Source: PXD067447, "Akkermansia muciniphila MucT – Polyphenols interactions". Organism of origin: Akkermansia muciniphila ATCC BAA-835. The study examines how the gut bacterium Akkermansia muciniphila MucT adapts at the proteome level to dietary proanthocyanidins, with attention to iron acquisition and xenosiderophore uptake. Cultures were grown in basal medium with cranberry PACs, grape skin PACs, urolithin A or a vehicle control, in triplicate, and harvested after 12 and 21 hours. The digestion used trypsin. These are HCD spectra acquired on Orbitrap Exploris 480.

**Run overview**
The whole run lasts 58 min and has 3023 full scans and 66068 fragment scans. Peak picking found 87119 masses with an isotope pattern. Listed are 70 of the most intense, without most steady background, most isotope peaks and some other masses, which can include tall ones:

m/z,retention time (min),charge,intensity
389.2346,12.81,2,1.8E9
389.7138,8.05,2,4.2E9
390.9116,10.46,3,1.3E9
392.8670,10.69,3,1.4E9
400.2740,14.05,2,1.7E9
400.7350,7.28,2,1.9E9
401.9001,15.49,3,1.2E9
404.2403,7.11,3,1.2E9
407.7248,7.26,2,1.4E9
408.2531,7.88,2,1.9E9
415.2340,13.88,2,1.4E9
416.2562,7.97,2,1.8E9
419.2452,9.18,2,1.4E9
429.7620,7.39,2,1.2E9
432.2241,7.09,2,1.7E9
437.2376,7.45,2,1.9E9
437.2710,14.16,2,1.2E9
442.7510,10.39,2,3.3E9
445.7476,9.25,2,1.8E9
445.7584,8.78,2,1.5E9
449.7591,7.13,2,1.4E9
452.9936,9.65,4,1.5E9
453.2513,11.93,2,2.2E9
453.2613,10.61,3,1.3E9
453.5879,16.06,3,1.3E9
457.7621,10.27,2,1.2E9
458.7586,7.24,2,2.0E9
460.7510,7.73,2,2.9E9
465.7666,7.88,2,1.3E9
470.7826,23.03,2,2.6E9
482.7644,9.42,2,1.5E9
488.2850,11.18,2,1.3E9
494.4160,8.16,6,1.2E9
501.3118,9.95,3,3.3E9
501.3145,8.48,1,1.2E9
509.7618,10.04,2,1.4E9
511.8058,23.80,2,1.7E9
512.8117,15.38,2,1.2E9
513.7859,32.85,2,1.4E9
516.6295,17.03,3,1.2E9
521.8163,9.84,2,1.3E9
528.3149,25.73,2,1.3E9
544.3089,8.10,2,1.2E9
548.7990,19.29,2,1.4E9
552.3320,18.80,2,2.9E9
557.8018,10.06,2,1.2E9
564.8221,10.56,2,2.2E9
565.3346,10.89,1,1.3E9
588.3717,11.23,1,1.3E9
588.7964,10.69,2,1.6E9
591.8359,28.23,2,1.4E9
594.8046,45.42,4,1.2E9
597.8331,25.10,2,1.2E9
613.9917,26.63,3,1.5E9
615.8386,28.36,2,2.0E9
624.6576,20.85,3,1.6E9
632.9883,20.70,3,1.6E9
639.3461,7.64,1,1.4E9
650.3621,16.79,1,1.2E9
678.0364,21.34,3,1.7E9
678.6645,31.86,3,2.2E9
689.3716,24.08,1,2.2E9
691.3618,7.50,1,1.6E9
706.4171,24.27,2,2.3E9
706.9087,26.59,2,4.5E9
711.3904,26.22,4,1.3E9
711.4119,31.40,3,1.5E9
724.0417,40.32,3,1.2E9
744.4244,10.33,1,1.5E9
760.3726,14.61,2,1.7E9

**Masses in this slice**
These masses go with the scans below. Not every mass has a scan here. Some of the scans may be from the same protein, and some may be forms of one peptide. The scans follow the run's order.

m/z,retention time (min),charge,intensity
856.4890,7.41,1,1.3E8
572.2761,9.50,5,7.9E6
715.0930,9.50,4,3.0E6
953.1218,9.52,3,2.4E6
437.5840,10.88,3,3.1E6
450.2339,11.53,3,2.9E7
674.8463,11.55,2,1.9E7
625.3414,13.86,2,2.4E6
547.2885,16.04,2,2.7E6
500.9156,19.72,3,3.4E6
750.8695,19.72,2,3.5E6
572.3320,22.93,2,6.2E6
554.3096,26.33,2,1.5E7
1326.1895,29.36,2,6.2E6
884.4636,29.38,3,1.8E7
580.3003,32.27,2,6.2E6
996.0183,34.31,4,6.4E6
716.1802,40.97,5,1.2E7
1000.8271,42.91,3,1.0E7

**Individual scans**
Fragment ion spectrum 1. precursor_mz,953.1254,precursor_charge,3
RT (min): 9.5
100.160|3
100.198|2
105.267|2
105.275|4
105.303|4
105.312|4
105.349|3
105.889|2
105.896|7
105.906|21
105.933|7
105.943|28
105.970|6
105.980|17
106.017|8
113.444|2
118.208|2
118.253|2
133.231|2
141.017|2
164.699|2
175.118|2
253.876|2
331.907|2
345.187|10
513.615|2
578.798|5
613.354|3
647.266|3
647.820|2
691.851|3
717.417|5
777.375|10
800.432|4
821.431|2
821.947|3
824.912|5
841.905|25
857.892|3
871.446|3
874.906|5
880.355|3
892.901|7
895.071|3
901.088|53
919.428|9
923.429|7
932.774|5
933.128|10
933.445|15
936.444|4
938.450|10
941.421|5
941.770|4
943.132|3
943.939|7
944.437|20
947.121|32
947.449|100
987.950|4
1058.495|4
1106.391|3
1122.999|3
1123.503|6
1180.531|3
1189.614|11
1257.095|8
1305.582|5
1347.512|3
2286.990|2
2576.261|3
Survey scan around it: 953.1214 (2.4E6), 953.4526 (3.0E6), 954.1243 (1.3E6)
Interpretation: TSRPSPKEEYEGNPEREEENRPAR - high
Source protein: peptidoglycan glycosyltransferase (Amuc_0177, B2ULX7)
Interpreted peaks: y1 = 175.118, y5 = 613.354, y7 = 871.446, y9^2 = 578.798, y11^2 = 691.851, y13^2 = 777.375, y14^2 = 841.905, y15^2 = 923.429, y16^2 = 987.950, y21^2 = 1257.095, b3 = 345.187, b18^2 = 1058.495, b19^2 = 1122.999, p-H2O^3 = 947.121, p-NH3^3 = 947.449, b19^2 13C = 1123.503

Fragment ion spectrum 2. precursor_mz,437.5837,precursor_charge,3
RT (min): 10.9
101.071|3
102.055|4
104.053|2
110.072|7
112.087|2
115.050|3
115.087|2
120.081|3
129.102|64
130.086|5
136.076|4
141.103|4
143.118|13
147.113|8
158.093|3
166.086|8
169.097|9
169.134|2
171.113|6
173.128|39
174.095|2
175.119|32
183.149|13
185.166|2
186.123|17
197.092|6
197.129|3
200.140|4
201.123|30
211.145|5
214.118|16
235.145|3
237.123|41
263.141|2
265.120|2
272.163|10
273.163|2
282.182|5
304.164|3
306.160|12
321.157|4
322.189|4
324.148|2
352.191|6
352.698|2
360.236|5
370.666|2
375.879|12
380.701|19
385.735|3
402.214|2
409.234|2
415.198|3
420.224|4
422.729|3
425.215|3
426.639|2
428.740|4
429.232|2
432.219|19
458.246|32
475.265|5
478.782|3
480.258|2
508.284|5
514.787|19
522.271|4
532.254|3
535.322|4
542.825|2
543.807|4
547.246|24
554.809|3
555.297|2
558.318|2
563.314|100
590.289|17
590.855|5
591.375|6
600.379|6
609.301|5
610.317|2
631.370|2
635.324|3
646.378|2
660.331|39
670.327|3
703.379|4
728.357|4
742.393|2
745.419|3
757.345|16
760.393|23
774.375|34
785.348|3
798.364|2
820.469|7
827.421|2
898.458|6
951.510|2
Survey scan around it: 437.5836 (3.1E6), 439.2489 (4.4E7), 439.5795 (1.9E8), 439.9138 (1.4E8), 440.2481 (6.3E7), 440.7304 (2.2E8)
Interpretation: GKPIAVGRPEMR - very high
Source protein: DNA polymerase IV (dinB, B2UKN1)
Interpreted peaks: y1 = 175.119, y2 = 306.160, y4 = 532.254, y7^2 = 422.729, y8^2 = 458.246, y9^2 = 514.787, y10^2 = 563.314, y10^3 = 375.879, b2 = 186.123, y1-NH3 = 158.093, y6-NH3 = 728.357, y7-NH3 = 827.421, y8-NH3 = 898.458, b2-NH3 = 169.097, int(PIA) = 282.182, imm. E = 102.055, imm. M = 104.053, imm. R-NH3 = 112.087
Probably co-isolated: VNLDQER [z=2] - b2 = 214.118, y2 = 304.164, y3 = 432.219, y4 = 547.246, y5 = 660.331, y6 = 774.375

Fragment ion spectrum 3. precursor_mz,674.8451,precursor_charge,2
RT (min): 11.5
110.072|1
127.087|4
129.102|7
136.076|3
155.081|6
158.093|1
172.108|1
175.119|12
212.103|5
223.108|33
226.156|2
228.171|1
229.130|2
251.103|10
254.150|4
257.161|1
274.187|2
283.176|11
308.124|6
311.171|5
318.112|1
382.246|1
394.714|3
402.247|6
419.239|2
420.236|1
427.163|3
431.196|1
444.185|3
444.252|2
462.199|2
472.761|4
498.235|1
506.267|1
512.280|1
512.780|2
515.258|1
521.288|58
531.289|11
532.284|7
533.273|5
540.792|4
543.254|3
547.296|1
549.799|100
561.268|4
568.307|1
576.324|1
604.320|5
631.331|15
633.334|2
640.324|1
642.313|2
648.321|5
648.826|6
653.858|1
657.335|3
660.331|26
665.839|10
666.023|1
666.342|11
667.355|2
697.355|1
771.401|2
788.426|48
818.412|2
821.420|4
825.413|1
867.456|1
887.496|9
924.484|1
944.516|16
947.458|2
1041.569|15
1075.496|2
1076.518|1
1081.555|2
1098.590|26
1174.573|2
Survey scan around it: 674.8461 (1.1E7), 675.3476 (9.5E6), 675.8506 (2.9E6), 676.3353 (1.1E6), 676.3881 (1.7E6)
Interpretation: SYGPGVKEEQVR - very high
Source protein: Uncharacterized protein (Amuc_1411, B2UKW1)
Interpreted peaks: y1 = 175.119, y2 = 274.187, y3 = 402.247, y4 = 531.289, y5 = 660.331, y6 = 788.426, y6^2 = 394.714, y7 = 887.496, y7^2 = 444.252, y8 = 944.516, y8^2 = 472.761, y9 = 1041.569, y9^2 = 521.288, y10 = 1098.590, y10^2 = 549.799, y11^2 = 631.331, b2 = 251.103, b3 = 308.124, b5 = 462.199, b6 = 561.268, b8 = 818.412, b10 = 1075.496, b11 = 1174.573, y1-NH3 = 158.093, y2-NH3 = 257.161, y6-NH3 = 771.401, y9-H2O^2 = 512.280, y9-NH3^2 = 512.780, y10-NH3 = 1081.555, y10-H2O^2 = 540.792, b5-H2O = 444.185, b6-H2O = 543.254, a2 = 223.108, a6 = 533.273, p-H2O^2 = 665.839, int(GP-CO) = 127.087, int(GP) = 155.081, int(GPG) = 212.103, int(VK) = 228.171, int(PGV) = 254.150, int(GPGV) = 311.171, int(PGVK) = 382.246, imm. Y = 136.076, p-H2O^2 13C = 666.342

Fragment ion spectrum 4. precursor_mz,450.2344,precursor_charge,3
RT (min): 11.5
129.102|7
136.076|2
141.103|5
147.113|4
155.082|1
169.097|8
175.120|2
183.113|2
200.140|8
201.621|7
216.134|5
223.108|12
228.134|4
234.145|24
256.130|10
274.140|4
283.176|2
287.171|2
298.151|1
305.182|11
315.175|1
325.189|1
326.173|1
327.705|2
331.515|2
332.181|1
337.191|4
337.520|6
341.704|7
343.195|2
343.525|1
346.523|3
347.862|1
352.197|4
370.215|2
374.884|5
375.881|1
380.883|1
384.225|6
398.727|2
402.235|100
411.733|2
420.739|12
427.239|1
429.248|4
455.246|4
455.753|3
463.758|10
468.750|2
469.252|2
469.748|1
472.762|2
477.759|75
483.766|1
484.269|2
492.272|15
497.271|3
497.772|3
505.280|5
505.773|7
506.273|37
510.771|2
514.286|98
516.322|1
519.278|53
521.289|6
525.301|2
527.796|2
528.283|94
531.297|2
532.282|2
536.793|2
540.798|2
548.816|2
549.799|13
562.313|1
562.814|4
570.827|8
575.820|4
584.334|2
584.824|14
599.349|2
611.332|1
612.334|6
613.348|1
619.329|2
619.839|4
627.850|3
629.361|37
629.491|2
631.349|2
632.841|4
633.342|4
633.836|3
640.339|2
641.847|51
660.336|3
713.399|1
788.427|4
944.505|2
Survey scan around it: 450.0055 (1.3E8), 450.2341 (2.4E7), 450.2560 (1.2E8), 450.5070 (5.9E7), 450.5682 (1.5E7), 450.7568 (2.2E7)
The same neutral mass as scan 3, at another charge and at about the same time. Recurring here: scan 3's y1, y4, y5, y6, y8, y8^2, y9^2 and y10^2.
Interpretation: SYGPGVKEEQVR - high
Source protein: Uncharacterized protein (Amuc_1411, B2UKW1)
Interpreted peaks: y1 = 175.120, y4 = 531.297, y5 = 660.336, y6 = 788.427, y8 = 944.505, y8^2 = 472.762, y9^2 = 521.289, y9^3 = 347.862, y10^2 = 549.799, y8-H2O^2 = 463.758, y10-H2O^2 = 540.798, a2 = 223.108, imm. Y = 136.076

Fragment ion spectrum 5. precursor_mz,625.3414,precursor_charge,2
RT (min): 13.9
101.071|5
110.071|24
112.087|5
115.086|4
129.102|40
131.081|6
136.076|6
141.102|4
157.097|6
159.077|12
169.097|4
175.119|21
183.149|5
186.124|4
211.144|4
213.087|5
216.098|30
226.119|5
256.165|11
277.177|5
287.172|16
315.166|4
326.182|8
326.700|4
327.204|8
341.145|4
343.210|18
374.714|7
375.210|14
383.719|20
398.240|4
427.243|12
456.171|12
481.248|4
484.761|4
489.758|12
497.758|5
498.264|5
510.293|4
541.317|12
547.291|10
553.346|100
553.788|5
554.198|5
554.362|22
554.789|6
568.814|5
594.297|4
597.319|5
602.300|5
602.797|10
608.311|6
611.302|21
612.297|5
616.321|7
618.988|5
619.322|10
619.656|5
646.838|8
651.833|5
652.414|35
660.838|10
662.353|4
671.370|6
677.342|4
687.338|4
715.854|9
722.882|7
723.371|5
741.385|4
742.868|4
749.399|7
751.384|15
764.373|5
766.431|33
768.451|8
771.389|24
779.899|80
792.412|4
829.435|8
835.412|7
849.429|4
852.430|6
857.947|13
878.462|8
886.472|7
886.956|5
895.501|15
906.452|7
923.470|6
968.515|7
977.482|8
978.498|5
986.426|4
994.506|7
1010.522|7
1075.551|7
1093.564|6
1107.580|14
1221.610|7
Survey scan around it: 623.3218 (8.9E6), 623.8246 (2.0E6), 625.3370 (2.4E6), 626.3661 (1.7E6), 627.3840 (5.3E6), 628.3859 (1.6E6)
Interpretation: GVVAAASYEARR - high
Source protein: DNA polymerase IV (dinB, B2UKN1)
Interpreted peaks: y1 = 175.119, y7 = 852.430, y8 = 923.470, y9 = 994.506, y9^2 = 497.758, y10 = 1093.564, y10^2 = 547.291, b2 = 157.097, b3 = 256.165, b4 = 327.204, b5 = 398.240, b11 = 1075.551, y5-NH3 = 677.342, y6-NH3 = 764.373, y7-NH3 = 835.412, y8-NH3 = 906.452, y9-NH3 = 977.482, a2 = 129.102, imm. R-NH3 = 112.087, imm. Y = 136.076, y9^2 13C = 498.264
Probably co-isolated: VGRNPKNPDQDVPIPAR [z=3] - y3 = 343.210, b4 = 427.243, y5 = 553.346, y6 = 652.414, b7 = 766.431, y8 = 895.501, y9 = 1010.522, y10 = 1107.580

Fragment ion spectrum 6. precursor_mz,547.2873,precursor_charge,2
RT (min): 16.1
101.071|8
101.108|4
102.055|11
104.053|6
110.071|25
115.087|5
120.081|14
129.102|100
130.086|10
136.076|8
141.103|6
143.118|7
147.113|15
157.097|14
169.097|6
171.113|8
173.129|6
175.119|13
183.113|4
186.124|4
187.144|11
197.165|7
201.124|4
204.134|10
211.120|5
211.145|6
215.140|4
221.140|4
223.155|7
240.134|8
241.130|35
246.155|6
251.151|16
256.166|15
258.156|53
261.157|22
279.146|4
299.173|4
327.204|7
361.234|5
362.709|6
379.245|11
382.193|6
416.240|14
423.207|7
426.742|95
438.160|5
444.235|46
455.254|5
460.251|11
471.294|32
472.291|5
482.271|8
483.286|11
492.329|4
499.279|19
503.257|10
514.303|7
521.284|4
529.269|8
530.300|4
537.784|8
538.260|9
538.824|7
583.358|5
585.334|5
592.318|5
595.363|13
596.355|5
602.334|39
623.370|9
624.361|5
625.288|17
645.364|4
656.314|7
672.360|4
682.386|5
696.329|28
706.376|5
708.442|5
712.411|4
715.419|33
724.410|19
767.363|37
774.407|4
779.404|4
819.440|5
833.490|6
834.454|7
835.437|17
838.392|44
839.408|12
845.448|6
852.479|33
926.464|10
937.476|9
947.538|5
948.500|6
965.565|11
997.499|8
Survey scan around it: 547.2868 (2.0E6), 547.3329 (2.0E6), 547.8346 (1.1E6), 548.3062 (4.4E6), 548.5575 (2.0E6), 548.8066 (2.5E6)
Relative to scan 5, the neutral mass is about 156.11 Da lighter. Recurring here: scan 5's b2, b3, b4 and y1. Shifted by that mass: that scan's y7 to 696.329 (y6 here), y8 to 767.363 (y7 here), y9 to 838.392 (y8 here), y10 to 937.476 (y9 here).
Interpretation: GVVAAASYEAR - very high
Source protein: DNA polymerase IV (dinB, B2UKN1)
Interpreted peaks: y1 = 175.119, y2 = 246.155, y4 = 538.260, y5 = 625.288, y6 = 696.329, y7 = 767.363, y8 = 838.392, y9 = 937.476, b2 = 157.097, b3 = 256.166, b4 = 327.204, a2 = 129.102, imm. E = 102.055, imm. Y = 136.076
Probably co-isolated: KIHIMPIGGK [z=2] - y1 = 147.113, y2 = 204.134, y3 = 261.157, b3 = 379.245, y5 = 471.294, b4 = 492.329, y6 = 602.334, b5 = 623.370, y7 = 715.419, y8 = 852.479

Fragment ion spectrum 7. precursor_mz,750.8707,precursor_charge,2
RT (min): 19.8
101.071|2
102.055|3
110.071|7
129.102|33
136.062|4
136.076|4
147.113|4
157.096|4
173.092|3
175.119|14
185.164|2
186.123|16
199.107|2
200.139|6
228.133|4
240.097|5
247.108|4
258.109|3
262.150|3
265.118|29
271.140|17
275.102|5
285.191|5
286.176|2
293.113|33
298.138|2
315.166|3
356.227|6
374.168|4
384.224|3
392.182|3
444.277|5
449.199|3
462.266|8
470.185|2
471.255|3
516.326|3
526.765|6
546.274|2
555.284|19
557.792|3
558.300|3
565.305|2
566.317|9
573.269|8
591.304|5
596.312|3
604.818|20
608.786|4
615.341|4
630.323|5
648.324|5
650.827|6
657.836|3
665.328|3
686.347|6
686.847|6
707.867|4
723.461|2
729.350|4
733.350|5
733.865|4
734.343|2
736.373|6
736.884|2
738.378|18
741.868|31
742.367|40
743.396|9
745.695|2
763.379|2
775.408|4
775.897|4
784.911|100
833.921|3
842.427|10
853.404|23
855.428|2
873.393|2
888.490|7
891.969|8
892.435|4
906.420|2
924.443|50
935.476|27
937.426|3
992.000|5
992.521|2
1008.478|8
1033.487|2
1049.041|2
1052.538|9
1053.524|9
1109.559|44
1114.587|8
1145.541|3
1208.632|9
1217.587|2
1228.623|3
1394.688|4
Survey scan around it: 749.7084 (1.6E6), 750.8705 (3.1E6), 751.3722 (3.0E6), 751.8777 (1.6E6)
Interpretation: EYVGKADFETVSR - very high
Source protein: Uncharacterized protein (Amuc_1019, B2UQW0)
Interpreted peaks: y1 = 175.119, y2 = 262.150, y4 = 462.266, y5 = 591.304, y6 = 738.378, y7 = 853.404, y8 = 924.443, y9 = 1052.538, y9^2 = 526.765, y10 = 1109.559, y10^2 = 555.284, y11 = 1208.632, y11^2 = 604.818, y12^2 = 686.347, b2 = 293.113, b3 = 392.182, b4 = 449.199, y8-H2O = 906.420, y10-H2O^2 = 546.274, b2-H2O = 275.102, b3-H2O = 374.168, b6-H2O = 630.323, a1 = 102.055, a2 = 265.118, p-H2O^2 = 741.868, int(VG-CO) = 129.102, int(VG) = 157.096, int(GK) = 186.123, int(KA) = 200.139, int(VGK) = 285.191, int(KAD) = 315.166, int(VGKA) = 356.227, imm. Y = 136.076, y12^2 13C = 686.847, p-H2O^2 13C = 742.367

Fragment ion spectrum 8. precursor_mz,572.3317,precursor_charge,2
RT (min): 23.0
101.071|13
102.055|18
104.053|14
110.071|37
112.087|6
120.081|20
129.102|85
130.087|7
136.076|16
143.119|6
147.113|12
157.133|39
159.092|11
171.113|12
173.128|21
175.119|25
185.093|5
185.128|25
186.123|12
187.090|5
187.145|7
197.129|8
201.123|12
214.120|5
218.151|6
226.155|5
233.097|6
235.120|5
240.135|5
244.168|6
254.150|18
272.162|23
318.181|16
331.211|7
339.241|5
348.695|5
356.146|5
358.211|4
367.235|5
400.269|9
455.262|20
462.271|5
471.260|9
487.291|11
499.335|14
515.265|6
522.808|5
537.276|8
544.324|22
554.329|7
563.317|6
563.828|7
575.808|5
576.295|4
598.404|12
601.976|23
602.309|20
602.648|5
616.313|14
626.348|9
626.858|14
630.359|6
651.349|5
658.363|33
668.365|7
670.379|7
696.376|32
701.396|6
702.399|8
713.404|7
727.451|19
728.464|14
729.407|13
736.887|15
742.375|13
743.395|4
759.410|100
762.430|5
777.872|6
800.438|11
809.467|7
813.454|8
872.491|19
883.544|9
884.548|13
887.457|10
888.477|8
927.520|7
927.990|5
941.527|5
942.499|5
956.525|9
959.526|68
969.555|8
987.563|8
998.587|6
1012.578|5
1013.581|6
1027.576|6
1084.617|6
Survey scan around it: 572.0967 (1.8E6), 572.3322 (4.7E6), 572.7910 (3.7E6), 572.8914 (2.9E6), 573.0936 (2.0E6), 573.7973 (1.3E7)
Interpretation: ALSITNGAQLR - very high
Source protein: DNA polymerase IV (dinB, B2UKN1)
Interpreted peaks: y1 = 175.119, y4 = 487.291, y5 = 544.324, y6 = 658.363, y7 = 759.410, y8 = 872.491, y9 = 959.526, b2 = 185.128, b3 = 272.162, y7-NH3 = 742.375, y9-H2O = 941.527, y9-NH3 = 942.499, y9-H2O^2 = 471.260, b3-H2O = 254.150, b4-H2O = 367.235, a2 = 157.133, a3 = 244.168, p-H2O^2 = 563.317, imm. Q = 101.071, imm. R-NH3 = 112.087

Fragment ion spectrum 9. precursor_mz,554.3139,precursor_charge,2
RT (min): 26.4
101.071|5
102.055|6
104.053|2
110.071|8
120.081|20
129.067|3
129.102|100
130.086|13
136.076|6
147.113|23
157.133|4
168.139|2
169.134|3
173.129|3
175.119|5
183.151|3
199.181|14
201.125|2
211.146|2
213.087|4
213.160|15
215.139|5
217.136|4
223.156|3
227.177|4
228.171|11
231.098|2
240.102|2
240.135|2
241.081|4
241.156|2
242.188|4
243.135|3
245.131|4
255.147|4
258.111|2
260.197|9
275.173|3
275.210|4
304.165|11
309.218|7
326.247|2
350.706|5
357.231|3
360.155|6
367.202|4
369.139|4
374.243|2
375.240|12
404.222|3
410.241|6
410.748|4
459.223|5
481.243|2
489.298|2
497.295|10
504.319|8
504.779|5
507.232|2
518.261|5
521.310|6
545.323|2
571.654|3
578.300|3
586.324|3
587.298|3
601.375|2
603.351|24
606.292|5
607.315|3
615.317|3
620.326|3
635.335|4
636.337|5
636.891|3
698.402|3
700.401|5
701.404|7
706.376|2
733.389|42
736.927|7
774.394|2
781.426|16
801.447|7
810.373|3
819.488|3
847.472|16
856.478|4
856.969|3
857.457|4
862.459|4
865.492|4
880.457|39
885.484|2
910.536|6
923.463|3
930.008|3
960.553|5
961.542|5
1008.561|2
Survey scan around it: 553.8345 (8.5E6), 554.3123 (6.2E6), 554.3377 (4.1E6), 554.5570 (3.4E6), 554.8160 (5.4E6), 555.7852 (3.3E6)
Interpretation: VKFPDFVQK - very high
Source protein: DNA polymerase IV (dinB, B2UKN1)
Interpreted peaks: y1 = 147.113, y2 = 275.173, y3 = 374.243, y4 = 521.310, y5 = 636.337, y6 = 733.389, y6^2 = 367.202, y7 = 880.457, y8 = 1008.561, y8^2 = 504.779, b2 = 228.171, b3 = 375.240, y1-H2O = 129.102, y1-NH3 = 130.086, y7-H2O = 862.459, b2-NH3 = 211.146, b3-H2O = 357.231, int(FPD) = 360.155, int(PDFV) = 459.223, imm. Q = 101.071, imm. F = 120.081

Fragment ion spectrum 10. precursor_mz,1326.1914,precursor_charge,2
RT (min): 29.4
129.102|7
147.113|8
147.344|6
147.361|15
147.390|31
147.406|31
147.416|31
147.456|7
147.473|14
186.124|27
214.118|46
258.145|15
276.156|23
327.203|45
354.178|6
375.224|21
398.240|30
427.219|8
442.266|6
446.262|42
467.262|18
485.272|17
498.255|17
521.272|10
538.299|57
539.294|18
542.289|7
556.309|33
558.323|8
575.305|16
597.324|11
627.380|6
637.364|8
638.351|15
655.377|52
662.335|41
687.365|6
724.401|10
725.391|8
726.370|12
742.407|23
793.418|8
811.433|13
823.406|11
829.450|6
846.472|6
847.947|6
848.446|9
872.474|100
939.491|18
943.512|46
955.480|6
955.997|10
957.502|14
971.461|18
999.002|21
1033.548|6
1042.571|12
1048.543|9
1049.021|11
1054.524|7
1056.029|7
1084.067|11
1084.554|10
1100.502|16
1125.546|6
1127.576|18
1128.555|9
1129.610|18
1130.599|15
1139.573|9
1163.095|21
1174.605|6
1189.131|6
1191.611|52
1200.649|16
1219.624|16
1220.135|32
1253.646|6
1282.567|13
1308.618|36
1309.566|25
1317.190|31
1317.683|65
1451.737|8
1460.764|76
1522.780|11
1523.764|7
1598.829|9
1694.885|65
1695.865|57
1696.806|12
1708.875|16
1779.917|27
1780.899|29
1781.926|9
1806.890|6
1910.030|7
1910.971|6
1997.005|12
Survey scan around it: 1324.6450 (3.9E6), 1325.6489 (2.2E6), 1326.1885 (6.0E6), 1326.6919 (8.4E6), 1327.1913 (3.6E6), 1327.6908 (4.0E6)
Interpretation: NVIASAVSSQPHPYASVAPISEAVEK - very high
Source protein: Uncharacterized protein (Amuc_1411, B2UKW1)
Interpreted peaks: y1 = 147.113, y2 = 276.156, y3 = 375.224, y4 = 446.262, y5 = 575.305, y6 = 662.335, y8 = 872.474, y9 = 943.512, y10 = 1042.571, y11 = 1129.610, y12 = 1200.649, y14 = 1460.764, y16 = 1694.885, y16^2 = 847.947, y18^2 = 955.480, y19 = 1997.005, y19^2 = 999.002, y20^2 = 1048.543, y21^2 = 1084.067, y22^2 = 1127.576, y23^2 = 1163.095, y24^2 = 1219.624, b2 = 214.118, b3 = 327.203, b4 = 398.240, b5 = 485.272, b6 = 556.309, b7 = 655.377, b8 = 742.407, b9 = 829.450, b10 = 957.502, b12 = 1191.611, b14 = 1451.737, b14^2 = 726.370, b15 = 1522.780, b17 = 1708.875, b18 = 1779.917, y1-H2O = 129.102, y2-H2O = 258.145, b5-H2O = 467.262, b6-H2O = 538.299, b7-H2O = 637.364, b7-NH3 = 638.351, b8-H2O = 724.401, b8-NH3 = 725.391, b9-H2O = 811.433, b10-H2O = 939.491, a2 = 186.124, a7 = 627.380, p-H2O^2 = 1317.190, p-NH3^2 = 1317.683, int(PISE) = 427.219, int(PISEA) = 498.255, int(PISEAV) = 597.324, y16^2 13C = 848.446, y24^2 13C = 1220.135

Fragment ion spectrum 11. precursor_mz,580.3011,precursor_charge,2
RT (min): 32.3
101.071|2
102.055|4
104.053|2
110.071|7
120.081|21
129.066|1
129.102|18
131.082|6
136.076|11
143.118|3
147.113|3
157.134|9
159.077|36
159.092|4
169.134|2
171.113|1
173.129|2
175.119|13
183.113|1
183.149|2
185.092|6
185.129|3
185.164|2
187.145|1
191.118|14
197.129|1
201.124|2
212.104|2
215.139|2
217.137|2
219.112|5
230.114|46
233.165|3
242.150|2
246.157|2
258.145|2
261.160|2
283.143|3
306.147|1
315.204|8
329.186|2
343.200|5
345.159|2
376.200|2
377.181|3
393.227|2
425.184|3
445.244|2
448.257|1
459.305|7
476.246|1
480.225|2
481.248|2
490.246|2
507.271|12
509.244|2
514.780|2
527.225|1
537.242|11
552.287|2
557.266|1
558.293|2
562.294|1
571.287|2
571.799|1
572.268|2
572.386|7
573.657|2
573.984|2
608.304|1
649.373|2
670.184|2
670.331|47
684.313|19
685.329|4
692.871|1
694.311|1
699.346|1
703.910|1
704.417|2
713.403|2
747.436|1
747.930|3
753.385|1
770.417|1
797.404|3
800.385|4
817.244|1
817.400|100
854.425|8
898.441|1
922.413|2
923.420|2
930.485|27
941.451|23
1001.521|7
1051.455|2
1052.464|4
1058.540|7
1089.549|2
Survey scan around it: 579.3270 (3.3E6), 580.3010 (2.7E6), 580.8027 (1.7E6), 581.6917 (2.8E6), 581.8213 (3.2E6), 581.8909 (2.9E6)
Interpretation: TGAIFYNFAR - very high
Source protein: DNA polymerase IV (dinB, B2UKN1)
Interpreted peaks: y1 = 175.119, y2 = 246.157, y3 = 393.227, y4 = 507.271, y5 = 670.331, y6 = 817.400, y7 = 930.485, y8 = 1001.521, y9 = 1058.540, b2 = 159.077, b3 = 230.114, b4 = 343.200, y3-NH3 = 376.200, y4-NH3 = 490.246, b3-H2O = 212.104, a2 = 131.082, a4 = 315.204, int(GA-CO) = 101.071, int(GA) = 129.066, int(AI-CO) = 157.134, int(AI) = 185.129, int(FA-CO) = 191.118, int(FA) = 219.112, int(IF-CO) = 233.165, int(GAI) = 242.150, int(IF) = 261.160, int(FYN) = 425.184, imm. F = 120.081, imm. Y = 136.076

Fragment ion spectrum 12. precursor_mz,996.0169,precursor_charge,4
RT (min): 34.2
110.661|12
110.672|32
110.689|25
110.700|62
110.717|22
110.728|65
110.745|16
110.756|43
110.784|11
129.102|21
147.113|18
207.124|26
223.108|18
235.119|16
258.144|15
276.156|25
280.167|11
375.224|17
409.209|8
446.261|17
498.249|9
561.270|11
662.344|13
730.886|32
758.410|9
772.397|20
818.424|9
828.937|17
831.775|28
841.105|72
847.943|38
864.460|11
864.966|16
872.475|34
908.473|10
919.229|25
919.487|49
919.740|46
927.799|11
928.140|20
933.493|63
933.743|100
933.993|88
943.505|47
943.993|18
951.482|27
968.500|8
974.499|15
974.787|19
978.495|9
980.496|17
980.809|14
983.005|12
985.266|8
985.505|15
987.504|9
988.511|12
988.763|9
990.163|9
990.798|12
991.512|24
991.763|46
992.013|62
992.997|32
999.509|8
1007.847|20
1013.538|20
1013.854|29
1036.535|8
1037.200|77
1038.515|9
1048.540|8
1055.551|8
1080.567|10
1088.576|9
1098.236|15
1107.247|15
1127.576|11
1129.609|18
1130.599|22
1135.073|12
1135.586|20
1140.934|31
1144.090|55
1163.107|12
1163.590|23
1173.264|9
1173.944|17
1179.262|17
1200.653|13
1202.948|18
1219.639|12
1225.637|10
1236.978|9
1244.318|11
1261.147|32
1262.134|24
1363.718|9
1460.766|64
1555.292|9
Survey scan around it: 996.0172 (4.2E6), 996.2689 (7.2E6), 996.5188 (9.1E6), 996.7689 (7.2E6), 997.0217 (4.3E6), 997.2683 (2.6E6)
Relative to scan 10, this peptide measures about 1329.67 Da heavier. Recurring here: scan 10's y11, y12, y14, y16^2, y20^2, y22^2, y23^2 and y24^2.
Interpretation: SYGPGVKEEQVRNVIASAVSSQPHPYASVAPISEAVEK - very high
Source protein: Uncharacterized protein (Amuc_1411, B2UKW1)
Interpreted peaks: y1 = 147.113, y2 = 276.156, y3 = 375.224, y4 = 446.261, y6 = 662.344, y8 = 872.475, y9 = 943.505, y11 = 1129.609, y12 = 1200.653, y13 = 1363.718, y14 = 1460.766, y14^2 = 730.886, y16^2 = 847.943, y20^2 = 1048.540, y22^2 = 1127.576, y23^2 = 1163.107, y24^2 = 1219.639, y31^3 = 1098.236, y32^3 = 1140.934, y33^3 = 1173.944, y36^3 = 1244.318, y36^4 = 933.493, b6 = 561.270, b14^2 = 772.397, b15^2 = 828.937, b16^2 = 864.460, b20^2 = 1036.535, b22^2 = 1144.090, b24^2 = 1261.147, b24^3 = 841.105, b26^3 = 927.799, b27^3 = 951.482, b28^3 = 980.496, b30^2 = 1555.292, b30^3 = 1037.200, b32^3 = 1107.247, b34^3 = 1179.262, b35^3 = 1202.948, y1-H2O = 129.102, y2-H2O = 258.144, b22-H2O^2 = 1135.073, b22-NH3^2 = 1135.586, a2 = 223.108, p-H2O^4 = 991.512, p-NH3^4 = 991.763, int(PH-CO) = 207.124, int(PH) = 235.119, b16^2 13C = 864.966, b26^3 13C = 928.140, y36^4 13C = 933.743, y36^4 13C2 = 933.993, p-NH3^4 13C = 992.013

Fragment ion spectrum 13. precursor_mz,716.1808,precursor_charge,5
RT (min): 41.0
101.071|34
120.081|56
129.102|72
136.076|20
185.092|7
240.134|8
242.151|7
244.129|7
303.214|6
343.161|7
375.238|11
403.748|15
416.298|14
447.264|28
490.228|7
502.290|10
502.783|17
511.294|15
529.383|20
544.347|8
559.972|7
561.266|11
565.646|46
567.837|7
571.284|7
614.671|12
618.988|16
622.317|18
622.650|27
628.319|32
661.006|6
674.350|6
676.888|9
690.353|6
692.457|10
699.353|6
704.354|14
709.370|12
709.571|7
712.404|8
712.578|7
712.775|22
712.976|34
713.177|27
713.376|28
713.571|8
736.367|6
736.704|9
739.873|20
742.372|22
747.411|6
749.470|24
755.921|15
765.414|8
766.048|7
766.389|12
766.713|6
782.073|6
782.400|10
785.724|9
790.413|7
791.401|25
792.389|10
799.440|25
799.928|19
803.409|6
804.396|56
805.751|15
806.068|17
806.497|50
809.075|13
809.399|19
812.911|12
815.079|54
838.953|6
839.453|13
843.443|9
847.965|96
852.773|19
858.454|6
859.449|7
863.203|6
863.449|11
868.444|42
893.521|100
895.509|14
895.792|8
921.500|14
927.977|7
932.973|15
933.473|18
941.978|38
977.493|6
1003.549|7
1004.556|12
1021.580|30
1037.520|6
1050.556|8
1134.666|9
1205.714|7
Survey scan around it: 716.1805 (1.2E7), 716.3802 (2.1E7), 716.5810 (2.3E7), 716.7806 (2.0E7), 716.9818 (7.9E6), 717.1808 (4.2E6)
Interpretation: no peptide assigned

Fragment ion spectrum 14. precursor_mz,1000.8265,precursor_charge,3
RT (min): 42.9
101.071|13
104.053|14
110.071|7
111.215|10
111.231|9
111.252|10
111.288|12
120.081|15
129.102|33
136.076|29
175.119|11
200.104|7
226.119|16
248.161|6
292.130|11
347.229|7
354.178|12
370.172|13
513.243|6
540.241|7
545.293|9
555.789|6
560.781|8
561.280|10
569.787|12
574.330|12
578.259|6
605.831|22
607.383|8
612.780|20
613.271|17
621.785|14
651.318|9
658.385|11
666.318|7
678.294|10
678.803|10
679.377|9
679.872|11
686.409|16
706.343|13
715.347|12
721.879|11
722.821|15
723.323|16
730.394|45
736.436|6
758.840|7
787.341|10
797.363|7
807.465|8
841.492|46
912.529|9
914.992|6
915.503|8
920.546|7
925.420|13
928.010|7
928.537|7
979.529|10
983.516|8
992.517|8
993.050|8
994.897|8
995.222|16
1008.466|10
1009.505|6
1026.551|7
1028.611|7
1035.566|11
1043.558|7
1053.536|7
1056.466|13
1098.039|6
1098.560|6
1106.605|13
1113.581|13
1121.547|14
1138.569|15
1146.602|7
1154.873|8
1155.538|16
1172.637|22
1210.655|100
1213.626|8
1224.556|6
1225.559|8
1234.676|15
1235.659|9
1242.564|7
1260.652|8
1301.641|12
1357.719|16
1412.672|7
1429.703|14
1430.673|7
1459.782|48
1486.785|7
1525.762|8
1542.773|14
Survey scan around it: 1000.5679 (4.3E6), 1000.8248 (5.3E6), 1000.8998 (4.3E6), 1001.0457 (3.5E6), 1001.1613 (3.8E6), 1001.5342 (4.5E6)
Interpretation: AGVSDHVMGAMVSMAAGAFPSNAPAVASAAVR - high
Source protein: Uncharacterized protein (Amuc_1411, B2UKW1)
Interpreted peaks: y1 = 175.119, y6 = 574.330, y9 = 841.492, y10 = 912.529, y13 = 1210.655, y13^2 = 605.831, y14 = 1357.719, y14^2 = 679.377, b7 = 666.318, b8 = 797.363, b10 = 925.420, b11 = 1056.466, b12 = 1155.538, b12^2 = 578.259, b13 = 1242.564, b13^2 = 621.785, b15^2 = 722.821, b13-H2O = 1224.556, b13-H2O^2 = 612.780, b14-H2O^2 = 678.294, a2 = 101.071, int(NAPA) = 354.178, int(PSNA) = 370.172, imm. M = 104.053, imm. H = 110.071, imm. F = 120.081, b15^2 13C = 723.323, b13-H2O 13C = 1225.559
Probably co-isolated: QAATLVHCSNLYQIPQQADLAEFIVTK [z=3] - b2 = 200.104, y2 = 248.161, y3 = 347.229, y5 = 607.383, y7 = 807.465, y8 = 920.546, y9 = 1035.566, y10 = 1106.605, b11 = 1138.569, y11 = 1234.676, y13 = 1459.782, b14 = 1542.773

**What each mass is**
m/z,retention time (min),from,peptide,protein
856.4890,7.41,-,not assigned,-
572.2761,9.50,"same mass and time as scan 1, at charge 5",TSRPSPKEEYEGNPEREEENRPAR,peptidoglycan glycosyltransferase (B2ULX7)
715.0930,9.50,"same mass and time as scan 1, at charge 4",TSRPSPKEEYEGNPEREEENRPAR,peptidoglycan glycosyltransferase (B2ULX7)
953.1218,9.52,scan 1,TSRPSPKEEYEGNPEREEENRPAR,peptidoglycan glycosyltransferase (B2ULX7)
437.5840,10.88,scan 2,GKPIAVGRPEMR,dinB
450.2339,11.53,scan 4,SYGPGVKEEQVR,Uncharacterized protein (B2UKW1)
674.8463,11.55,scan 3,SYGPGVKEEQVR,Uncharacterized protein (B2UKW1)
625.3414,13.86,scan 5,GVVAAASYEARR,dinB
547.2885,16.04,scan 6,GVVAAASYEAR,dinB
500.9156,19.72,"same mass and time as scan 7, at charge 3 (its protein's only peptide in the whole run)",EYVGKADFETVSR,Uncharacterized protein (B2UQW0) (rests on one peptide)
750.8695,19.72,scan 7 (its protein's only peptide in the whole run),EYVGKADFETVSR,Uncharacterized protein (B2UQW0) (rests on one peptide)
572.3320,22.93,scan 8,ALSITNGAQLR,dinB
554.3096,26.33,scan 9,VKFPDFVQK,dinB
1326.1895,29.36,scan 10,NVIASAVSSQPHPYASVAPISEAVEK,Uncharacterized protein (B2UKW1)
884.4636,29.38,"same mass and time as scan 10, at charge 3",NVIASAVSSQPHPYASVAPISEAVEK,Uncharacterized protein (B2UKW1)
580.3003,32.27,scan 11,TGAIFYNFAR,dinB
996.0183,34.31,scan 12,SYGPGVKEEQVRNVIASAVSSQPHPYASVAPISEAVEK,Uncharacterized protein (B2UKW1)
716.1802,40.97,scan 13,not assigned,-
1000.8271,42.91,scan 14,AGVSDHVMGAMVSMAAGAFPSNAPAVASAAVR,Uncharacterized protein (B2UKW1)

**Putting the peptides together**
- Scans 2, 5, 6, 8, 9 and 11: 6 peptides of DNA polymerase IV (dinB, B2UKN1). These scans cover residues 28-51, 195-205, 219-228 and 289-297 of its 359 residues.
- Scans 3, 4, 10, 12 and 14: 4 peptides of Uncharacterized protein (Amuc_1411, B2UKW1). These scans cover residues 82-151 of its 224 residues.